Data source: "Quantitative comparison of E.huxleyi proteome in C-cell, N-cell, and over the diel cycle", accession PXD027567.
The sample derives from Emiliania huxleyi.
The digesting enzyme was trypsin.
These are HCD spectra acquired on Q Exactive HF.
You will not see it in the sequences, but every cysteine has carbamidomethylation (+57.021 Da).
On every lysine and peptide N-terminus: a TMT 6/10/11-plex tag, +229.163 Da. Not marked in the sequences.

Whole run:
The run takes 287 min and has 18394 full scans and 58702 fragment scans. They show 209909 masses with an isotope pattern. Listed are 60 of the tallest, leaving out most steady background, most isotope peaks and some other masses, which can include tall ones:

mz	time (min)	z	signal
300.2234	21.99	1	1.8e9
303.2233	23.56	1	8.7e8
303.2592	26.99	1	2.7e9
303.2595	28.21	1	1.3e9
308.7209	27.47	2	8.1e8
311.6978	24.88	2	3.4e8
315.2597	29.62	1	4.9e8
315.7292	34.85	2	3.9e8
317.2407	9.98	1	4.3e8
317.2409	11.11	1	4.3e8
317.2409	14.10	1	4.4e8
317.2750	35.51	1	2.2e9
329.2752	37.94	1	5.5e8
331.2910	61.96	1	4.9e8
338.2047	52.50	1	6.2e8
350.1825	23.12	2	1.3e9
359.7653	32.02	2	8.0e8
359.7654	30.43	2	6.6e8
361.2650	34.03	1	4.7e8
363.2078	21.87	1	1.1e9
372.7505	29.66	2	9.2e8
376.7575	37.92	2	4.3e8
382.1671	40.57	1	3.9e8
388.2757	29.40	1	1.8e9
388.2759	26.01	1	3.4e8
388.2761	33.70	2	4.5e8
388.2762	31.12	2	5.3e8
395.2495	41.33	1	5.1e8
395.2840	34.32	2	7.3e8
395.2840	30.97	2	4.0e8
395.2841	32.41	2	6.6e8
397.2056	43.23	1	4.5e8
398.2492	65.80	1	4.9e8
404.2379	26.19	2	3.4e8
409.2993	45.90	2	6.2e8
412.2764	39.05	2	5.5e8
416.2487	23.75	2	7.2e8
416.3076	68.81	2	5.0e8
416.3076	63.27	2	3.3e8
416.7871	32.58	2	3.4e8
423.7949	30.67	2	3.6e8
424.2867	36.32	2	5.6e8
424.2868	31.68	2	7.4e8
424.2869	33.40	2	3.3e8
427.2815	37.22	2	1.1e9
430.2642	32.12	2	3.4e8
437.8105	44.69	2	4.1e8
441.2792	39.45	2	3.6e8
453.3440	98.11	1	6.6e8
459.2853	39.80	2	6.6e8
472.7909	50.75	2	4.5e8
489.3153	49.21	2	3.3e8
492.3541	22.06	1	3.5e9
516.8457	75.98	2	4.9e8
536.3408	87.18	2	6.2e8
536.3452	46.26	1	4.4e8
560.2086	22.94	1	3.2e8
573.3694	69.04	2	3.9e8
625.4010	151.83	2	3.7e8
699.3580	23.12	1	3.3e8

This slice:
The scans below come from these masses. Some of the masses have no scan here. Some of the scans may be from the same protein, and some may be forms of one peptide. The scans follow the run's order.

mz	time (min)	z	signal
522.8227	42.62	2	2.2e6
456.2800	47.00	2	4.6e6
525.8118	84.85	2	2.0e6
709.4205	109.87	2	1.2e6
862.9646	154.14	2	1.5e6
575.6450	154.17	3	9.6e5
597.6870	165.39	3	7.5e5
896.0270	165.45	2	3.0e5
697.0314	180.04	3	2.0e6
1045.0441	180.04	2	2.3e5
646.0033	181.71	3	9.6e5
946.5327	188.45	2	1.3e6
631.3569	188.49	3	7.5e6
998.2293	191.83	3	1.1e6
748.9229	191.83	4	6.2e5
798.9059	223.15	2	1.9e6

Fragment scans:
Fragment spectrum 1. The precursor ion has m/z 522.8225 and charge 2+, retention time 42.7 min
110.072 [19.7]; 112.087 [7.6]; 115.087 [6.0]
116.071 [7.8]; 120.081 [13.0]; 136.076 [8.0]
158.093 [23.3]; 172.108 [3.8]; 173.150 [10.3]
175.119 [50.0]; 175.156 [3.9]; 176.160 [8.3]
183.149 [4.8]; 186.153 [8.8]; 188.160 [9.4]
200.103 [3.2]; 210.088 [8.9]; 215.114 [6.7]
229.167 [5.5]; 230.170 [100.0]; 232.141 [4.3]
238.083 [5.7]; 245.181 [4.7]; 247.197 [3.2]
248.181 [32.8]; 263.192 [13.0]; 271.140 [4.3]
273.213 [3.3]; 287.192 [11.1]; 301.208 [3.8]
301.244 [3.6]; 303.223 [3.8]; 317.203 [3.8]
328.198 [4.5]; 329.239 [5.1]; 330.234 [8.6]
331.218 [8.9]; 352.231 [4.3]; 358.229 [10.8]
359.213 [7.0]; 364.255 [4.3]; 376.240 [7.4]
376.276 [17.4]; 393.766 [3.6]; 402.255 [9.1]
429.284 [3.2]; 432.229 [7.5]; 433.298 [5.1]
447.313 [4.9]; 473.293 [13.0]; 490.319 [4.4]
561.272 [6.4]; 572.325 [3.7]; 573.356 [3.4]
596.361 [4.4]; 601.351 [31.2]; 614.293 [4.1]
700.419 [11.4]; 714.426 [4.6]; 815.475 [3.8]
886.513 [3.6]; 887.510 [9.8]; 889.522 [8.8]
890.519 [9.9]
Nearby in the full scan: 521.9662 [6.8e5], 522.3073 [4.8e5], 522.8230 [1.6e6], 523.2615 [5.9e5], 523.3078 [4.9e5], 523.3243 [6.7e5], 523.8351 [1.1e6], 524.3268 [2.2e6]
Assigned peaks: 230.170 [cleaved tag], 175.119 [y1], 601.351 [b4], 158.093 [y1-17], 473.293 [b3], 700.419 [b5], 402.255 [b2], 331.218 [b1], 112.087 [imm R-17], 215.114 [y2-17], 714.426 [y7], 328.198 [y3-17], 232.141 [y2], 271.140 [internal AAQ], 303.223 [a1], 573.356 [a4]
Peptide: TAAQVLGR
How sure: highly likely, 95%

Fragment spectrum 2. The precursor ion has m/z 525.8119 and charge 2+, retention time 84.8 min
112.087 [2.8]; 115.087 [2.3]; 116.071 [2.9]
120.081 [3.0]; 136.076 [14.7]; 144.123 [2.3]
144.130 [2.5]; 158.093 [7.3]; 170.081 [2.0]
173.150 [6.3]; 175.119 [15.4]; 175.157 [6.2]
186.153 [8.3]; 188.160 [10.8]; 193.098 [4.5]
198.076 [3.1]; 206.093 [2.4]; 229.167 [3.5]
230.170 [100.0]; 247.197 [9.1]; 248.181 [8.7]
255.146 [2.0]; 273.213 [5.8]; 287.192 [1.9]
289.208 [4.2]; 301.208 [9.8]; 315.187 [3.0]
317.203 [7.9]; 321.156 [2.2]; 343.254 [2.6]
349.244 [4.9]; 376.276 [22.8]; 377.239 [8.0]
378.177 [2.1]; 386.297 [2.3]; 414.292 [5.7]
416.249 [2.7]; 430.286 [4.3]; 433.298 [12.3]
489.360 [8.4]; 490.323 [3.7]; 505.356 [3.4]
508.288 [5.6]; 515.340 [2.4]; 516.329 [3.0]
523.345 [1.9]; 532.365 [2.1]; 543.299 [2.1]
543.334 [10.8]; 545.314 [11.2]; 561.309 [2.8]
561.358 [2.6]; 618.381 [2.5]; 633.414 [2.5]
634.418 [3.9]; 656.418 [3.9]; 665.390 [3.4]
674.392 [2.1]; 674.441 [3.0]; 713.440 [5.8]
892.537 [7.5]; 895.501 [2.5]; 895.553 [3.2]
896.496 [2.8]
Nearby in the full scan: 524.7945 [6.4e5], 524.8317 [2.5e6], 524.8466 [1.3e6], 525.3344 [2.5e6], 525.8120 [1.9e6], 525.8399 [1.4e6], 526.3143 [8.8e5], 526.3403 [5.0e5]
Assigned peaks: 230.170 [cleaved tag], 175.119 [y1], 136.076 [imm Y], 543.334 [b3], 301.208 [b1], 158.093 [y1-17], 273.213 [a1], 713.440 [b5], 414.292 [b2], 508.288 [y4], 656.418 [b4], 112.087 [imm R-17], 515.340 [a3], 386.297 [a2], 321.156 [y2-17], 378.177 [y3-17]
Peptide: ALELGYR
How sure: about even, 50%
Alternative assignments: AIELGYR [about even, 50%]
Leucine and isoleucine cannot be told apart here.

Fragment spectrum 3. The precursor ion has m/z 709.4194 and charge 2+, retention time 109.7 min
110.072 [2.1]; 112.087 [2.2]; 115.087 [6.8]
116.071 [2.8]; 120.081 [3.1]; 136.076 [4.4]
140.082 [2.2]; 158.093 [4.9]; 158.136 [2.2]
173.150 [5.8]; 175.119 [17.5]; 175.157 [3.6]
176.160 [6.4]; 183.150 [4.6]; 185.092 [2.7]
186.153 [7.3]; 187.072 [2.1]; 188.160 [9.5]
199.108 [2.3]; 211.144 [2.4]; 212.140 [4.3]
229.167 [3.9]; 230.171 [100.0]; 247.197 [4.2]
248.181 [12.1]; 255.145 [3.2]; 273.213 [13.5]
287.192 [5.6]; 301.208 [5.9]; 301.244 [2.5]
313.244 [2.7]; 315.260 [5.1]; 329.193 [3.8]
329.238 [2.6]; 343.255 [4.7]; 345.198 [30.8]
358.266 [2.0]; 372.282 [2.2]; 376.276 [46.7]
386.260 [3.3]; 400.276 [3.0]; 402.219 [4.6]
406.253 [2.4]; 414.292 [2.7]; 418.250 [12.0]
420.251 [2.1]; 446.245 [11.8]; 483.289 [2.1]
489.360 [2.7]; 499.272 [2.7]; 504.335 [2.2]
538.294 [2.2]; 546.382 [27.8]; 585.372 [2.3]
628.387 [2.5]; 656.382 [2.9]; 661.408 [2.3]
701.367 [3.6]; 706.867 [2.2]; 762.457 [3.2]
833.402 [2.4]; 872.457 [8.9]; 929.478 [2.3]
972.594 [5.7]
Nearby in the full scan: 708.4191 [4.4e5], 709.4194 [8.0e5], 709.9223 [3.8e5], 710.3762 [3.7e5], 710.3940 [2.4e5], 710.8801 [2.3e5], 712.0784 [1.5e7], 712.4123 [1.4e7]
Assigned peaks: 230.171 [cleaved tag], 376.276 [y1], 345.198 [b1], 546.382 [y3], 418.250 [a2], 446.245 [b2], 872.457 [b6], 972.594 [y7], 762.457 [y5], 656.382 [b4], 489.360 [y2], 628.387 [a4], 661.408 [y4], 929.478 [b7], 358.266 [y1-18]
Peptide: DTPLTDGIK
How sure: almost certain, 99%

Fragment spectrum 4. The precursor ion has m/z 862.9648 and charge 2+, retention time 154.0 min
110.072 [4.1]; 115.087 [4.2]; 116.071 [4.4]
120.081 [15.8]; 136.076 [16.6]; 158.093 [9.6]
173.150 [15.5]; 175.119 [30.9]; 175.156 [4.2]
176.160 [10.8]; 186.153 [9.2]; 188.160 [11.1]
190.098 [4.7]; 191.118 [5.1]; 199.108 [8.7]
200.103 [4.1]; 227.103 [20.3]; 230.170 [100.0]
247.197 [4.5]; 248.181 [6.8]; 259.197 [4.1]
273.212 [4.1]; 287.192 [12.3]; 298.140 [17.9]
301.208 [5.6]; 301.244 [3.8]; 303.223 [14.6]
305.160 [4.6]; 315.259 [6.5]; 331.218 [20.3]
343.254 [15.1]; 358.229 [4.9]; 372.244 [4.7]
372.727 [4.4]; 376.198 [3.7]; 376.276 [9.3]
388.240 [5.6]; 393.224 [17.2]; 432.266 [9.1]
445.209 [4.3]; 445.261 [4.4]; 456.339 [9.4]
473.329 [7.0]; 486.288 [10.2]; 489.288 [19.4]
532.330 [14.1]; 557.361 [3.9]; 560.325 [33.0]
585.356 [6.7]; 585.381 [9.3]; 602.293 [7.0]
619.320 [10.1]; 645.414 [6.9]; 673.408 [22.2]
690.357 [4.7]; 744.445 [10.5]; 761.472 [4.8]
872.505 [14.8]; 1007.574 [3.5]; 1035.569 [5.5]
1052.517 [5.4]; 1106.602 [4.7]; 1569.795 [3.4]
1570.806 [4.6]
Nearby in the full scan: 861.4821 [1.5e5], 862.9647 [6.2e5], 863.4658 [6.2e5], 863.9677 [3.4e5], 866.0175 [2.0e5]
Assigned peaks: 230.170 [cleaved tag], 560.325 [b4], 175.119 [y1], 673.408 [b5], 227.103 [internal PE], 331.218 [b1], 489.288 [b3], 298.140 [internal APE], 393.224 [y3], 136.076 [imm Y], 120.081 [imm F], 872.505 [b7], 303.223 [a1], 532.330 [a4], 744.445 [b6], 619.320 [y5], 158.093 [y1-17], 432.266 [b2], 199.108 [internal PE-28], 602.293 [y5-17], 645.414 [a5], 1035.569 [b8], 1052.517 [y9], 690.357 [y6], 1106.602 [b9], 305.160 [y2-17], 445.209 [internal PEAF], 200.103 [internal AQ], 376.198 [y3-17], 1007.574 [a8]
Peptide: TTGALAQYAPEAFR
How sure: almost certain, 99%

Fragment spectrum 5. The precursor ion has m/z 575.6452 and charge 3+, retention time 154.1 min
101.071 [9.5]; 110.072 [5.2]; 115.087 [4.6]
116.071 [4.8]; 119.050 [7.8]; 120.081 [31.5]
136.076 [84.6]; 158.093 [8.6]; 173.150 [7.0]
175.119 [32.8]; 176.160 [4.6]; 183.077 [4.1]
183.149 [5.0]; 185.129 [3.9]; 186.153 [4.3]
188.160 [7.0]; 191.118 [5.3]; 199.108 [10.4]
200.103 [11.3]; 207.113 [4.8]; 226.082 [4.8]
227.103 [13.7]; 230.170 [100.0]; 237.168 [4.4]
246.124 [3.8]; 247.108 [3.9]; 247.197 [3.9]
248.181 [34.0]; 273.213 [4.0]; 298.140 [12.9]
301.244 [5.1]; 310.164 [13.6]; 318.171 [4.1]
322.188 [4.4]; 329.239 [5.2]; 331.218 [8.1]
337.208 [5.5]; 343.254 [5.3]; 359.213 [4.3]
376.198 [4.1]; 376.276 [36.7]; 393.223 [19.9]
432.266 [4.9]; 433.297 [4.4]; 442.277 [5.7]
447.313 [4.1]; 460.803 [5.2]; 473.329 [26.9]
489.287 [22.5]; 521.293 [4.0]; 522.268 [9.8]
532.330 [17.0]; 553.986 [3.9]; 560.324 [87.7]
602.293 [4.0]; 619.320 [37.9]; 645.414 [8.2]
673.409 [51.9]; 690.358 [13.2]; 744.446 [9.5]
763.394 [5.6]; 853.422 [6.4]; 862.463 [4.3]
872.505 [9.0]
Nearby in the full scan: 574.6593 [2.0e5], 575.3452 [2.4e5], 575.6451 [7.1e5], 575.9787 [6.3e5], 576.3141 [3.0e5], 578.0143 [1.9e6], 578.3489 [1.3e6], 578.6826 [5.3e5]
The same neutral mass as scan 4, in a different charge state and at about the same time. Shared peaks include scan 4's b4, b5, b6, b7, y1, y3, y5 and y6.
Assigned peaks: 230.170 [cleaved tag], 560.324 [b4], 136.076 [imm Y], 673.409 [b5], 619.320 [y5], 175.119 [y1], 120.081 [imm F], 489.287 [b3], 393.223 [y3], 532.330 [a4], 227.103 [internal PE], 310.164 [y5^2], 690.358 [y6], 298.140 [internal APE], 200.103 [internal AQ], 199.108 [internal PE-28], 522.268 [y4], 744.446 [b6], 101.071 [imm Q], 872.505 [b7], 158.093 [y1-17], 645.414 [a5], 331.218 [b1], 853.422 [y7], 432.266 [b2], 322.188 [y2], 376.198 [y3-17], 602.293 [y5-17], 185.129 [internal AL]
Peptide: TTGALAQYAPEAFR
How sure: almost certain, 99%

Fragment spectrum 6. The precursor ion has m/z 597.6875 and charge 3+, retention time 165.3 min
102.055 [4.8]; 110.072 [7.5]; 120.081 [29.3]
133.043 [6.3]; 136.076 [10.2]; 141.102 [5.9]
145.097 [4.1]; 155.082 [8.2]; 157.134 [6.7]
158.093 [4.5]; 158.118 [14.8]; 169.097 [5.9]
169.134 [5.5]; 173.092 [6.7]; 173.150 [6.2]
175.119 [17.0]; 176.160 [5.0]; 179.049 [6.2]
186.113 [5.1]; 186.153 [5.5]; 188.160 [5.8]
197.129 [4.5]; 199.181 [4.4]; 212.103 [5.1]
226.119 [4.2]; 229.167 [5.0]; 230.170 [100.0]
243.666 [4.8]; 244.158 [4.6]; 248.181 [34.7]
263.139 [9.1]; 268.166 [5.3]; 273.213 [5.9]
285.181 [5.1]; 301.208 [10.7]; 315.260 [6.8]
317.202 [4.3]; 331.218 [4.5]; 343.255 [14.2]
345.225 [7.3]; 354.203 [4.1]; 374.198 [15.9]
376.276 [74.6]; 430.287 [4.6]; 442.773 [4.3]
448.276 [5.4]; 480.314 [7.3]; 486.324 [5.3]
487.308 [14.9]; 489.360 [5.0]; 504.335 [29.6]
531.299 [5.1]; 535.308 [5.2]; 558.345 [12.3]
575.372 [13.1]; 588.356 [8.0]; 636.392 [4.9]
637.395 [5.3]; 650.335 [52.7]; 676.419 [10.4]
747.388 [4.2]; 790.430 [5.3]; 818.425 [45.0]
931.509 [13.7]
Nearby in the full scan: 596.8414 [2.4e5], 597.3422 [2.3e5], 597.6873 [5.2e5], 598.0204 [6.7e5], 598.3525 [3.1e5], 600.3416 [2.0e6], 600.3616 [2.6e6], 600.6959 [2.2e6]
Assigned peaks: 230.170 [cleaved tag], 376.276 [y1], 650.335 [b4], 818.425 [b6], 504.335 [y2], 120.081 [imm F], 931.509 [b7], 575.372 [y3], 558.345 [y3-17], 301.208 [b1], 676.419 [y4], 155.082 [internal AT-18], 173.092 [internal AT], 169.097 [internal PA], 141.102 [internal PA-28], 273.213 [a1], 448.276 [b2], 790.430 [a6], 486.324 [y2-18], 535.308 [b3], 244.158 [y2-17^2], 747.388 [b5], 145.097 [internal AT-28]
Peptide: AFSDPAILATAQK
How sure: almost certain, 99%

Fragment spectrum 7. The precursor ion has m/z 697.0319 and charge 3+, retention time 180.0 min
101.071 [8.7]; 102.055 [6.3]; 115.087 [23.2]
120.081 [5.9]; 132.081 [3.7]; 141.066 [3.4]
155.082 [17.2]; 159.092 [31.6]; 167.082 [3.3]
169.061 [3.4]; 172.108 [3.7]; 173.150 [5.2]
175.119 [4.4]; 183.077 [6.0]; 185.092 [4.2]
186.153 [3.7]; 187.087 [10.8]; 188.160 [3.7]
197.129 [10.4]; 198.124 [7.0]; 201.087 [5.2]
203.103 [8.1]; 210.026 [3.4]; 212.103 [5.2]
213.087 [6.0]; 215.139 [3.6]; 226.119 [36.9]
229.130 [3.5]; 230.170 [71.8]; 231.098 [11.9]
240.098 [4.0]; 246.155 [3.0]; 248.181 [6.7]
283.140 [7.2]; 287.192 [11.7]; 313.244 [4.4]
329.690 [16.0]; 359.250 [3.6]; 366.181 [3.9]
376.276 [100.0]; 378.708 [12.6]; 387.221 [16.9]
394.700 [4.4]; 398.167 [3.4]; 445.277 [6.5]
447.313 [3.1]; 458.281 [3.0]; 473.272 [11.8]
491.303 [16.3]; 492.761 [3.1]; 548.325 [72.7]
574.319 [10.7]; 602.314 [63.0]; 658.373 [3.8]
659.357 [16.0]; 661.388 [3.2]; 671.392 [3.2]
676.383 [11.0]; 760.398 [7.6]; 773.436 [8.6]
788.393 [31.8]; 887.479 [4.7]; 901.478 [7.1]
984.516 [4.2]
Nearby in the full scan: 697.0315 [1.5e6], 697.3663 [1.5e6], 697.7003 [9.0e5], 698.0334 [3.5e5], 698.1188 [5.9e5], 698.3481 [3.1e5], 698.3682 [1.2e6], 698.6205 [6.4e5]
Assigned peaks: 376.276 [y1], 548.325 [y3], 230.170 [cleaved tag], 602.314 [b3], 226.119 [internal PQ], 788.393 [b4], 159.092 [imm W], 155.082 [internal GP], 387.221 [y5^2], 491.303 [y2], 659.357 [y4-17], 329.690 [y4-18^2], 378.708 [y5-17^2], 231.098 [internal TE], 473.272 [b2], 287.192 [b1], 676.383 [y4], 574.319 [a3], 197.129 [internal IT-18], 101.071 [imm Q], 773.436 [y5], 203.103 [internal TE-28], 760.398 [a4], 283.140 [internal GPQ], 901.478 [b5], 198.124 [internal PQ-28], 445.277 [a2], 102.055 [imm E], 213.087 [internal TE-18], 183.077 [internal EA-18], 212.103 [internal GGP], 201.087 [internal EA], 887.479 [y7], 984.516 [b6-18], 658.373 [y4-18], 215.139 [internal IT], 359.250 [y1-17], 398.167 [internal PQGD], 246.155 [y2^2]
Peptide: GWEWITEAGGPQGDK
How sure: almost certain, 99%

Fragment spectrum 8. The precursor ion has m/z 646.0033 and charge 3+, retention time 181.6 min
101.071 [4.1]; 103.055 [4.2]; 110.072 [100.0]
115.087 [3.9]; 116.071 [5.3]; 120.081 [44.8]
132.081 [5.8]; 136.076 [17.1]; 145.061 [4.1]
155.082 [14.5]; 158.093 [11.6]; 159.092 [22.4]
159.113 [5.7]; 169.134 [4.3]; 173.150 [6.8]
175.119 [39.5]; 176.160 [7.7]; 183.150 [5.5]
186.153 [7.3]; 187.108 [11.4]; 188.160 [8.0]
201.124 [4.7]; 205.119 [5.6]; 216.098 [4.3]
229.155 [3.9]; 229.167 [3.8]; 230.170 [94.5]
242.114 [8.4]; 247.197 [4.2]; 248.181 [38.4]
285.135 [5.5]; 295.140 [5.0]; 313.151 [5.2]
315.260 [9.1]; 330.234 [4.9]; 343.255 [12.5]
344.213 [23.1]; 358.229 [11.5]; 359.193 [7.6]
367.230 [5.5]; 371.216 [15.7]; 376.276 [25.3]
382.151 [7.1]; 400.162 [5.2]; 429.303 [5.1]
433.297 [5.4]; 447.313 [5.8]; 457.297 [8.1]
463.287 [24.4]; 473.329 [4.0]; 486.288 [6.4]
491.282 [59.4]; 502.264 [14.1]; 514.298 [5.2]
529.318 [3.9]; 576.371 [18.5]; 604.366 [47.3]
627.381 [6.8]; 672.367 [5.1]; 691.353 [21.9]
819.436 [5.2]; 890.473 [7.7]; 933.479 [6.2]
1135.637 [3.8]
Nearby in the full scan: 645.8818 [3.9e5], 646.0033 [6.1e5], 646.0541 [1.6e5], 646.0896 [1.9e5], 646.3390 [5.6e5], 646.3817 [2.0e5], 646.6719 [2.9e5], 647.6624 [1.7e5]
Assigned peaks: 110.072 [imm H], 230.170 [cleaved tag], 491.282 [b3], 604.366 [b4], 120.081 [imm F], 175.119 [y1], 463.287 [a3], 344.213 [b2], 691.353 [y6], 576.371 [a4], 371.216 [b5^2], 502.264 [b7^2], 158.093 [y1-17], 933.479 [y8], 285.135 [internal HF], 313.151 [internal PSQ], 400.162 [internal HFD], 295.140 [internal PSQ-18], 216.098 [internal SQ], 101.071 [imm Q]
Peptide: GGFIHFDIEPSQFGR
How sure: almost certain, 99%

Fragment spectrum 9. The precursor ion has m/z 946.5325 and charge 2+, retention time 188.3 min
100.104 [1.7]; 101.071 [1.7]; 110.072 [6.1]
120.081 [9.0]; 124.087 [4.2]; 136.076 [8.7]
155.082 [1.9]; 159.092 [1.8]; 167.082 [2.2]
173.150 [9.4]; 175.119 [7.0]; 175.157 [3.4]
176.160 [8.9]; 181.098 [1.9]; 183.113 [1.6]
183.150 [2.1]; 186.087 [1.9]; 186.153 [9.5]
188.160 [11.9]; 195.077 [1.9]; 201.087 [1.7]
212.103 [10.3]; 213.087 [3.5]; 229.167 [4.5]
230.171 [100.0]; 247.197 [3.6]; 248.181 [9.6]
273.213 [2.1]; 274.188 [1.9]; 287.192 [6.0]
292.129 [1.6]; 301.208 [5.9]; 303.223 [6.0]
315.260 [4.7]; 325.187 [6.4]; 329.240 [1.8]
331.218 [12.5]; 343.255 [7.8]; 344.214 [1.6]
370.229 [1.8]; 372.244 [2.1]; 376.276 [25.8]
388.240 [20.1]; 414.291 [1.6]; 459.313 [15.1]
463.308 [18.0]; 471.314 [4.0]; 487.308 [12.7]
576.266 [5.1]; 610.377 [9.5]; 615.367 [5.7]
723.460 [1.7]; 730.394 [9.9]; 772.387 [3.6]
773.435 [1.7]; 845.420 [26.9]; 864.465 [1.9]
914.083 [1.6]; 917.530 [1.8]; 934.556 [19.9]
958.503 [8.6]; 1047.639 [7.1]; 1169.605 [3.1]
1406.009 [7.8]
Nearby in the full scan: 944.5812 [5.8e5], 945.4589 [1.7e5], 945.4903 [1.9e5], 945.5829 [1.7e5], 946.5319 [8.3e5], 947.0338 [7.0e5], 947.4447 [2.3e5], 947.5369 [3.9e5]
Assigned peaks: 230.171 [cleaved tag], 845.420 [b6], 376.276 [y1], 388.240 [b2], 934.556 [y6], 463.308 [y2], 459.313 [a3], 487.308 [b3], 331.218 [b1], 212.103 [internal PN], 730.394 [b5], 610.377 [y3], 120.081 [imm F], 958.503 [b7], 1047.639 [y7], 325.187 [internal LPN], 303.223 [a1], 615.367 [b4], 1169.605 [b9], 370.229 [b2-18], 917.530 [y6-17], 101.071 [imm Q], 723.460 [y4]
Peptide: TGVQDDLPNLFSK
How sure: almost certain, 99%

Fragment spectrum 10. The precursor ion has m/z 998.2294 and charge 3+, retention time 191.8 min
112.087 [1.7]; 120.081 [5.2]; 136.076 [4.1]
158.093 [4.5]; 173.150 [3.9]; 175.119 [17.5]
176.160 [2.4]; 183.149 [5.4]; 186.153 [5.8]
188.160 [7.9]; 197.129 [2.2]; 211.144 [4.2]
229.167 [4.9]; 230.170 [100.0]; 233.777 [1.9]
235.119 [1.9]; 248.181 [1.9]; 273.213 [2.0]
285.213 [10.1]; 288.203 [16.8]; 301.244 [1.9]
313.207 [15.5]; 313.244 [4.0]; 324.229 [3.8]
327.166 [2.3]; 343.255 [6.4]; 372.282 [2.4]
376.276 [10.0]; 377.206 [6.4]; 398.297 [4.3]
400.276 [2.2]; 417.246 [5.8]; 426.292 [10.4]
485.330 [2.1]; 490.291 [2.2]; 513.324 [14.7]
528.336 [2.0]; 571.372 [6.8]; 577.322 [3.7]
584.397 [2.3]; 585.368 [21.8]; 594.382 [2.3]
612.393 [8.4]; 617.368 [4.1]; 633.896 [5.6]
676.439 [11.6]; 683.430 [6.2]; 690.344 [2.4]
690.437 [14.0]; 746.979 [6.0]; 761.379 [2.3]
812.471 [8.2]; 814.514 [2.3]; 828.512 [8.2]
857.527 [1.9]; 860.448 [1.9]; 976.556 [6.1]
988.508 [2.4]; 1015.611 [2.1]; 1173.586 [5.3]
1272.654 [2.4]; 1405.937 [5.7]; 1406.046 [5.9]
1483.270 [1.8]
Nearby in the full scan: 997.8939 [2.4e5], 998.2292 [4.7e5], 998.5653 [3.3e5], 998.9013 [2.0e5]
Assigned peaks: 230.170 [cleaved tag], 175.119 [y1], 288.203 [y2], 513.324 [b3-64], 426.292 [b2-64], 612.393 [b4-64], 812.471 [b6-64], 377.206 [b1], 683.430 [b5-64], 976.556 [parent-64^3], 417.246 [y3], 1173.586 [y12], 158.093 [y1-17], 136.076 [imm Y], 617.368 [b7^2], 577.322 [b3], 690.344 [y6], 988.508 [y10], 1272.654 [y13], 761.379 [y7], 490.291 [b2], 860.448 [y8], 112.087 [imm R-17]
Peptide: M(+15.99)LSVAEKPILYVGQGAVAGSEELR selected as M+1
How sure: almost certain, 99%

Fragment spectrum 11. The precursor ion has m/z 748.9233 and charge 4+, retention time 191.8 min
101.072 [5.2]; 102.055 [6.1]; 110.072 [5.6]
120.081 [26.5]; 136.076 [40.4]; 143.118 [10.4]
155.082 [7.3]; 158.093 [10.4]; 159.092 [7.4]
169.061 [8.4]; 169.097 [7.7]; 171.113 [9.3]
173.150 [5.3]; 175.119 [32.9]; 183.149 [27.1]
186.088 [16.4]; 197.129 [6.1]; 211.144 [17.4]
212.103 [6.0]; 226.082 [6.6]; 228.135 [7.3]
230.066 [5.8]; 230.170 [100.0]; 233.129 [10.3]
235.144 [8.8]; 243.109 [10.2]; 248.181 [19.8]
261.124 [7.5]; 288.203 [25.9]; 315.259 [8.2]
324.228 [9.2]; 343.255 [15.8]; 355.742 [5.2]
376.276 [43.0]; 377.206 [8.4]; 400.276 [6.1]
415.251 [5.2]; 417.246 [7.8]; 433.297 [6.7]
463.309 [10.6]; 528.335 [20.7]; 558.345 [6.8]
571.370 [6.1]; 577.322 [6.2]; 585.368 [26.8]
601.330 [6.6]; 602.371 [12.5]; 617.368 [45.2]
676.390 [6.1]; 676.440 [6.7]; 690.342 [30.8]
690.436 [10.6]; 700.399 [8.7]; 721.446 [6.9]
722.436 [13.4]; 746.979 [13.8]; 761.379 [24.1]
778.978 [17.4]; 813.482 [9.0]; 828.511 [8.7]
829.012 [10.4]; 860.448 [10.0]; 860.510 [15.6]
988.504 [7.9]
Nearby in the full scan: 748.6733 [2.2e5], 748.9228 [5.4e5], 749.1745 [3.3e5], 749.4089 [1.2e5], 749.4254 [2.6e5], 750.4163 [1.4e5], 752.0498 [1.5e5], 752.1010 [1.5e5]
Assigned peaks: 230.170 [cleaved tag], 617.368 [b7^2], 136.076 [imm Y], 175.119 [y1], 690.342 [y6], 288.203 [y2], 761.379 [y7], 778.978 [b10^2], 860.510 [b11^2], 722.436 [b9^2], 158.093 [y1-17], 243.109 [internal GQG], 860.448 [y8], 324.228 [internal PIL], 377.206 [b1], 988.504 [y10], 417.246 [y3], 228.135 [internal GAV], 558.345 [internal AEK], 577.322 [b3], 102.055 [imm E], 676.390 [b4], 101.072 [imm Q]
Peptide: M(+15.99)LSVAEKPILYVGQGAVAGSEELR selected as M+1
How sure: almost certain, 99%

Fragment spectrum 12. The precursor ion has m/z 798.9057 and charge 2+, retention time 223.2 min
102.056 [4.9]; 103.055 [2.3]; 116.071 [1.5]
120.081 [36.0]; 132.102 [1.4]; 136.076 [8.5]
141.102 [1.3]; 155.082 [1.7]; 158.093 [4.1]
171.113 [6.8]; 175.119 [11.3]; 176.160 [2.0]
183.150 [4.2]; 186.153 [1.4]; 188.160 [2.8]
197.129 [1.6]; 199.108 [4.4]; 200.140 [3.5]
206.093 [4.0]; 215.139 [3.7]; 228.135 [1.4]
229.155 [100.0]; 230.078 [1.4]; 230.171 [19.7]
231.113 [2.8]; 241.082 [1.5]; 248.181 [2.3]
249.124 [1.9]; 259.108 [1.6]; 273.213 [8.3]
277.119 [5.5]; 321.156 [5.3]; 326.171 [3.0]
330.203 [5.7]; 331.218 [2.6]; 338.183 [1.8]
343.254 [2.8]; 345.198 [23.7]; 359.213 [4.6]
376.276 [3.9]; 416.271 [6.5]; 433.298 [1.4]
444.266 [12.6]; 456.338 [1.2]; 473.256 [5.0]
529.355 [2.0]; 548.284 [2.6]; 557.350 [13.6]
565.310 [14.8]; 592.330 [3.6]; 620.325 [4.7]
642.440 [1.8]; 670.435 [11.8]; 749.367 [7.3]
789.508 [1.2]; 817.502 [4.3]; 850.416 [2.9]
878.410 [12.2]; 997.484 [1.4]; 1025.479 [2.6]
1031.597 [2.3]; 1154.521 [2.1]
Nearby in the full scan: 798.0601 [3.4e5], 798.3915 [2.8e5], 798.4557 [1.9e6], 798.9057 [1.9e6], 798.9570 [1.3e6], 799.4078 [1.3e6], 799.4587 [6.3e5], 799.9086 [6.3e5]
Assigned peaks: 229.155 [y2], 120.081 [imm F], 230.171 [cleaved tag], 878.410 [b5], 749.367 [b4], 171.113 [internal TP-28], 330.203 [y3], 277.119 [internal FE], 473.256 [b2], 102.056 [imm E], 620.325 [b3], 359.213 [b1], 199.108 [internal TP], 215.139 [internal IT], 592.330 [a3], 850.416 [a5], 1025.479 [b6], 331.218 [a1], 1154.521 [b7], 249.124 [internal FE-28], 197.129 [internal IT-18], 259.108 [internal FE-18], 997.484 [a6], 132.102 [y1]
Peptide: ENFEEFEITPL
How sure: almost certain, 99%

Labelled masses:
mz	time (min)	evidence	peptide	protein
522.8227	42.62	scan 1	TAAQVLGR	NADP-dependent oxidoreductase domain-containing protein (A0A6T0HAS6)
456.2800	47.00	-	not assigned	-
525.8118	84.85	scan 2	ALELGYR (I or L uncertain)	NADP-dependent oxidoreductase domain-containing protein (A0A6T0HAS6)
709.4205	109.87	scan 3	DTPLTDGIK	NADP-dependent oxidoreductase domain-containing protein (A0A6T0HAS6)
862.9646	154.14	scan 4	TTGALAQYAPEAFR	acetolactate synthase (A0A7S3W1I4)
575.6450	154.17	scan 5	TTGALAQYAPEAFR	acetolactate synthase (A0A7S3W1I4)
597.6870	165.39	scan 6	AFSDPAILATAQK	NADP-dependent oxidoreductase domain-containing protein (A0A6T0HAS6)
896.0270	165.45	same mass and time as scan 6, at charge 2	AFSDPAILATAQK	NADP-dependent oxidoreductase domain-containing protein (A0A6T0HAS6)
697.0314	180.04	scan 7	GWEWITEAGGPQGDK	Major facilitator superfamily (MFS) profile domain-containing protein (R1EI33)
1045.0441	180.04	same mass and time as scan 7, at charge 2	GWEWITEAGGPQGDK	Major facilitator superfamily (MFS) profile domain-containing protein (R1EI33)
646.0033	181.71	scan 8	GGFIHFDIEPSQFGR	acetolactate synthase (A0A7S3W1I4)
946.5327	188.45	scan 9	TGVQDDLPNLFSK	Major facilitator superfamily (MFS) profile domain-containing protein (R1EI33)
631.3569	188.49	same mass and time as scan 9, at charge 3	TGVQDDLPNLFSK	Major facilitator superfamily (MFS) profile domain-containing protein (R1EI33)
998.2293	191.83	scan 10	M(+15.99)LSVAEKPILYVGQGAVAGSEELR selected as M+1	acetolactate synthase (A0A7S3W1I4)
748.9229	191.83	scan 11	M(+15.99)LSVAEKPILYVGQGAVAGSEELR selected as M+1	acetolactate synthase (A0A7S3W1I4)
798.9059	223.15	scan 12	ENFEEFEITPL	Major facilitator superfamily (MFS) profile domain-containing protein (R1EI33)

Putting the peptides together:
- Scans 1, 2, 3 and 6: 4 peptides of NADP-dependent oxidoreductase domain-containing protein (EHUX00137_LOCUS2407, A0A6T0HAS6). These scans cover residues 64-70, 224-236, 240-247 and 308-316 of its 322 residues.
- Scans 4, 5, 8, 10 and 11: 3 peptides of acetolactate synthase (EHUX00137_LOCUS4807, A0A7S3W1I4). These scans cover residues 253-276, 336-349 and 356-370 of its 420 residues.
- Scans 7, 9 and 12: 3 peptides of Major facilitator superfamily (MFS) profile domain-containing protein (EMIHUDRAFT_208366, R1EI33). These scans cover residues 139-153 and 172-195 of its 216 residues.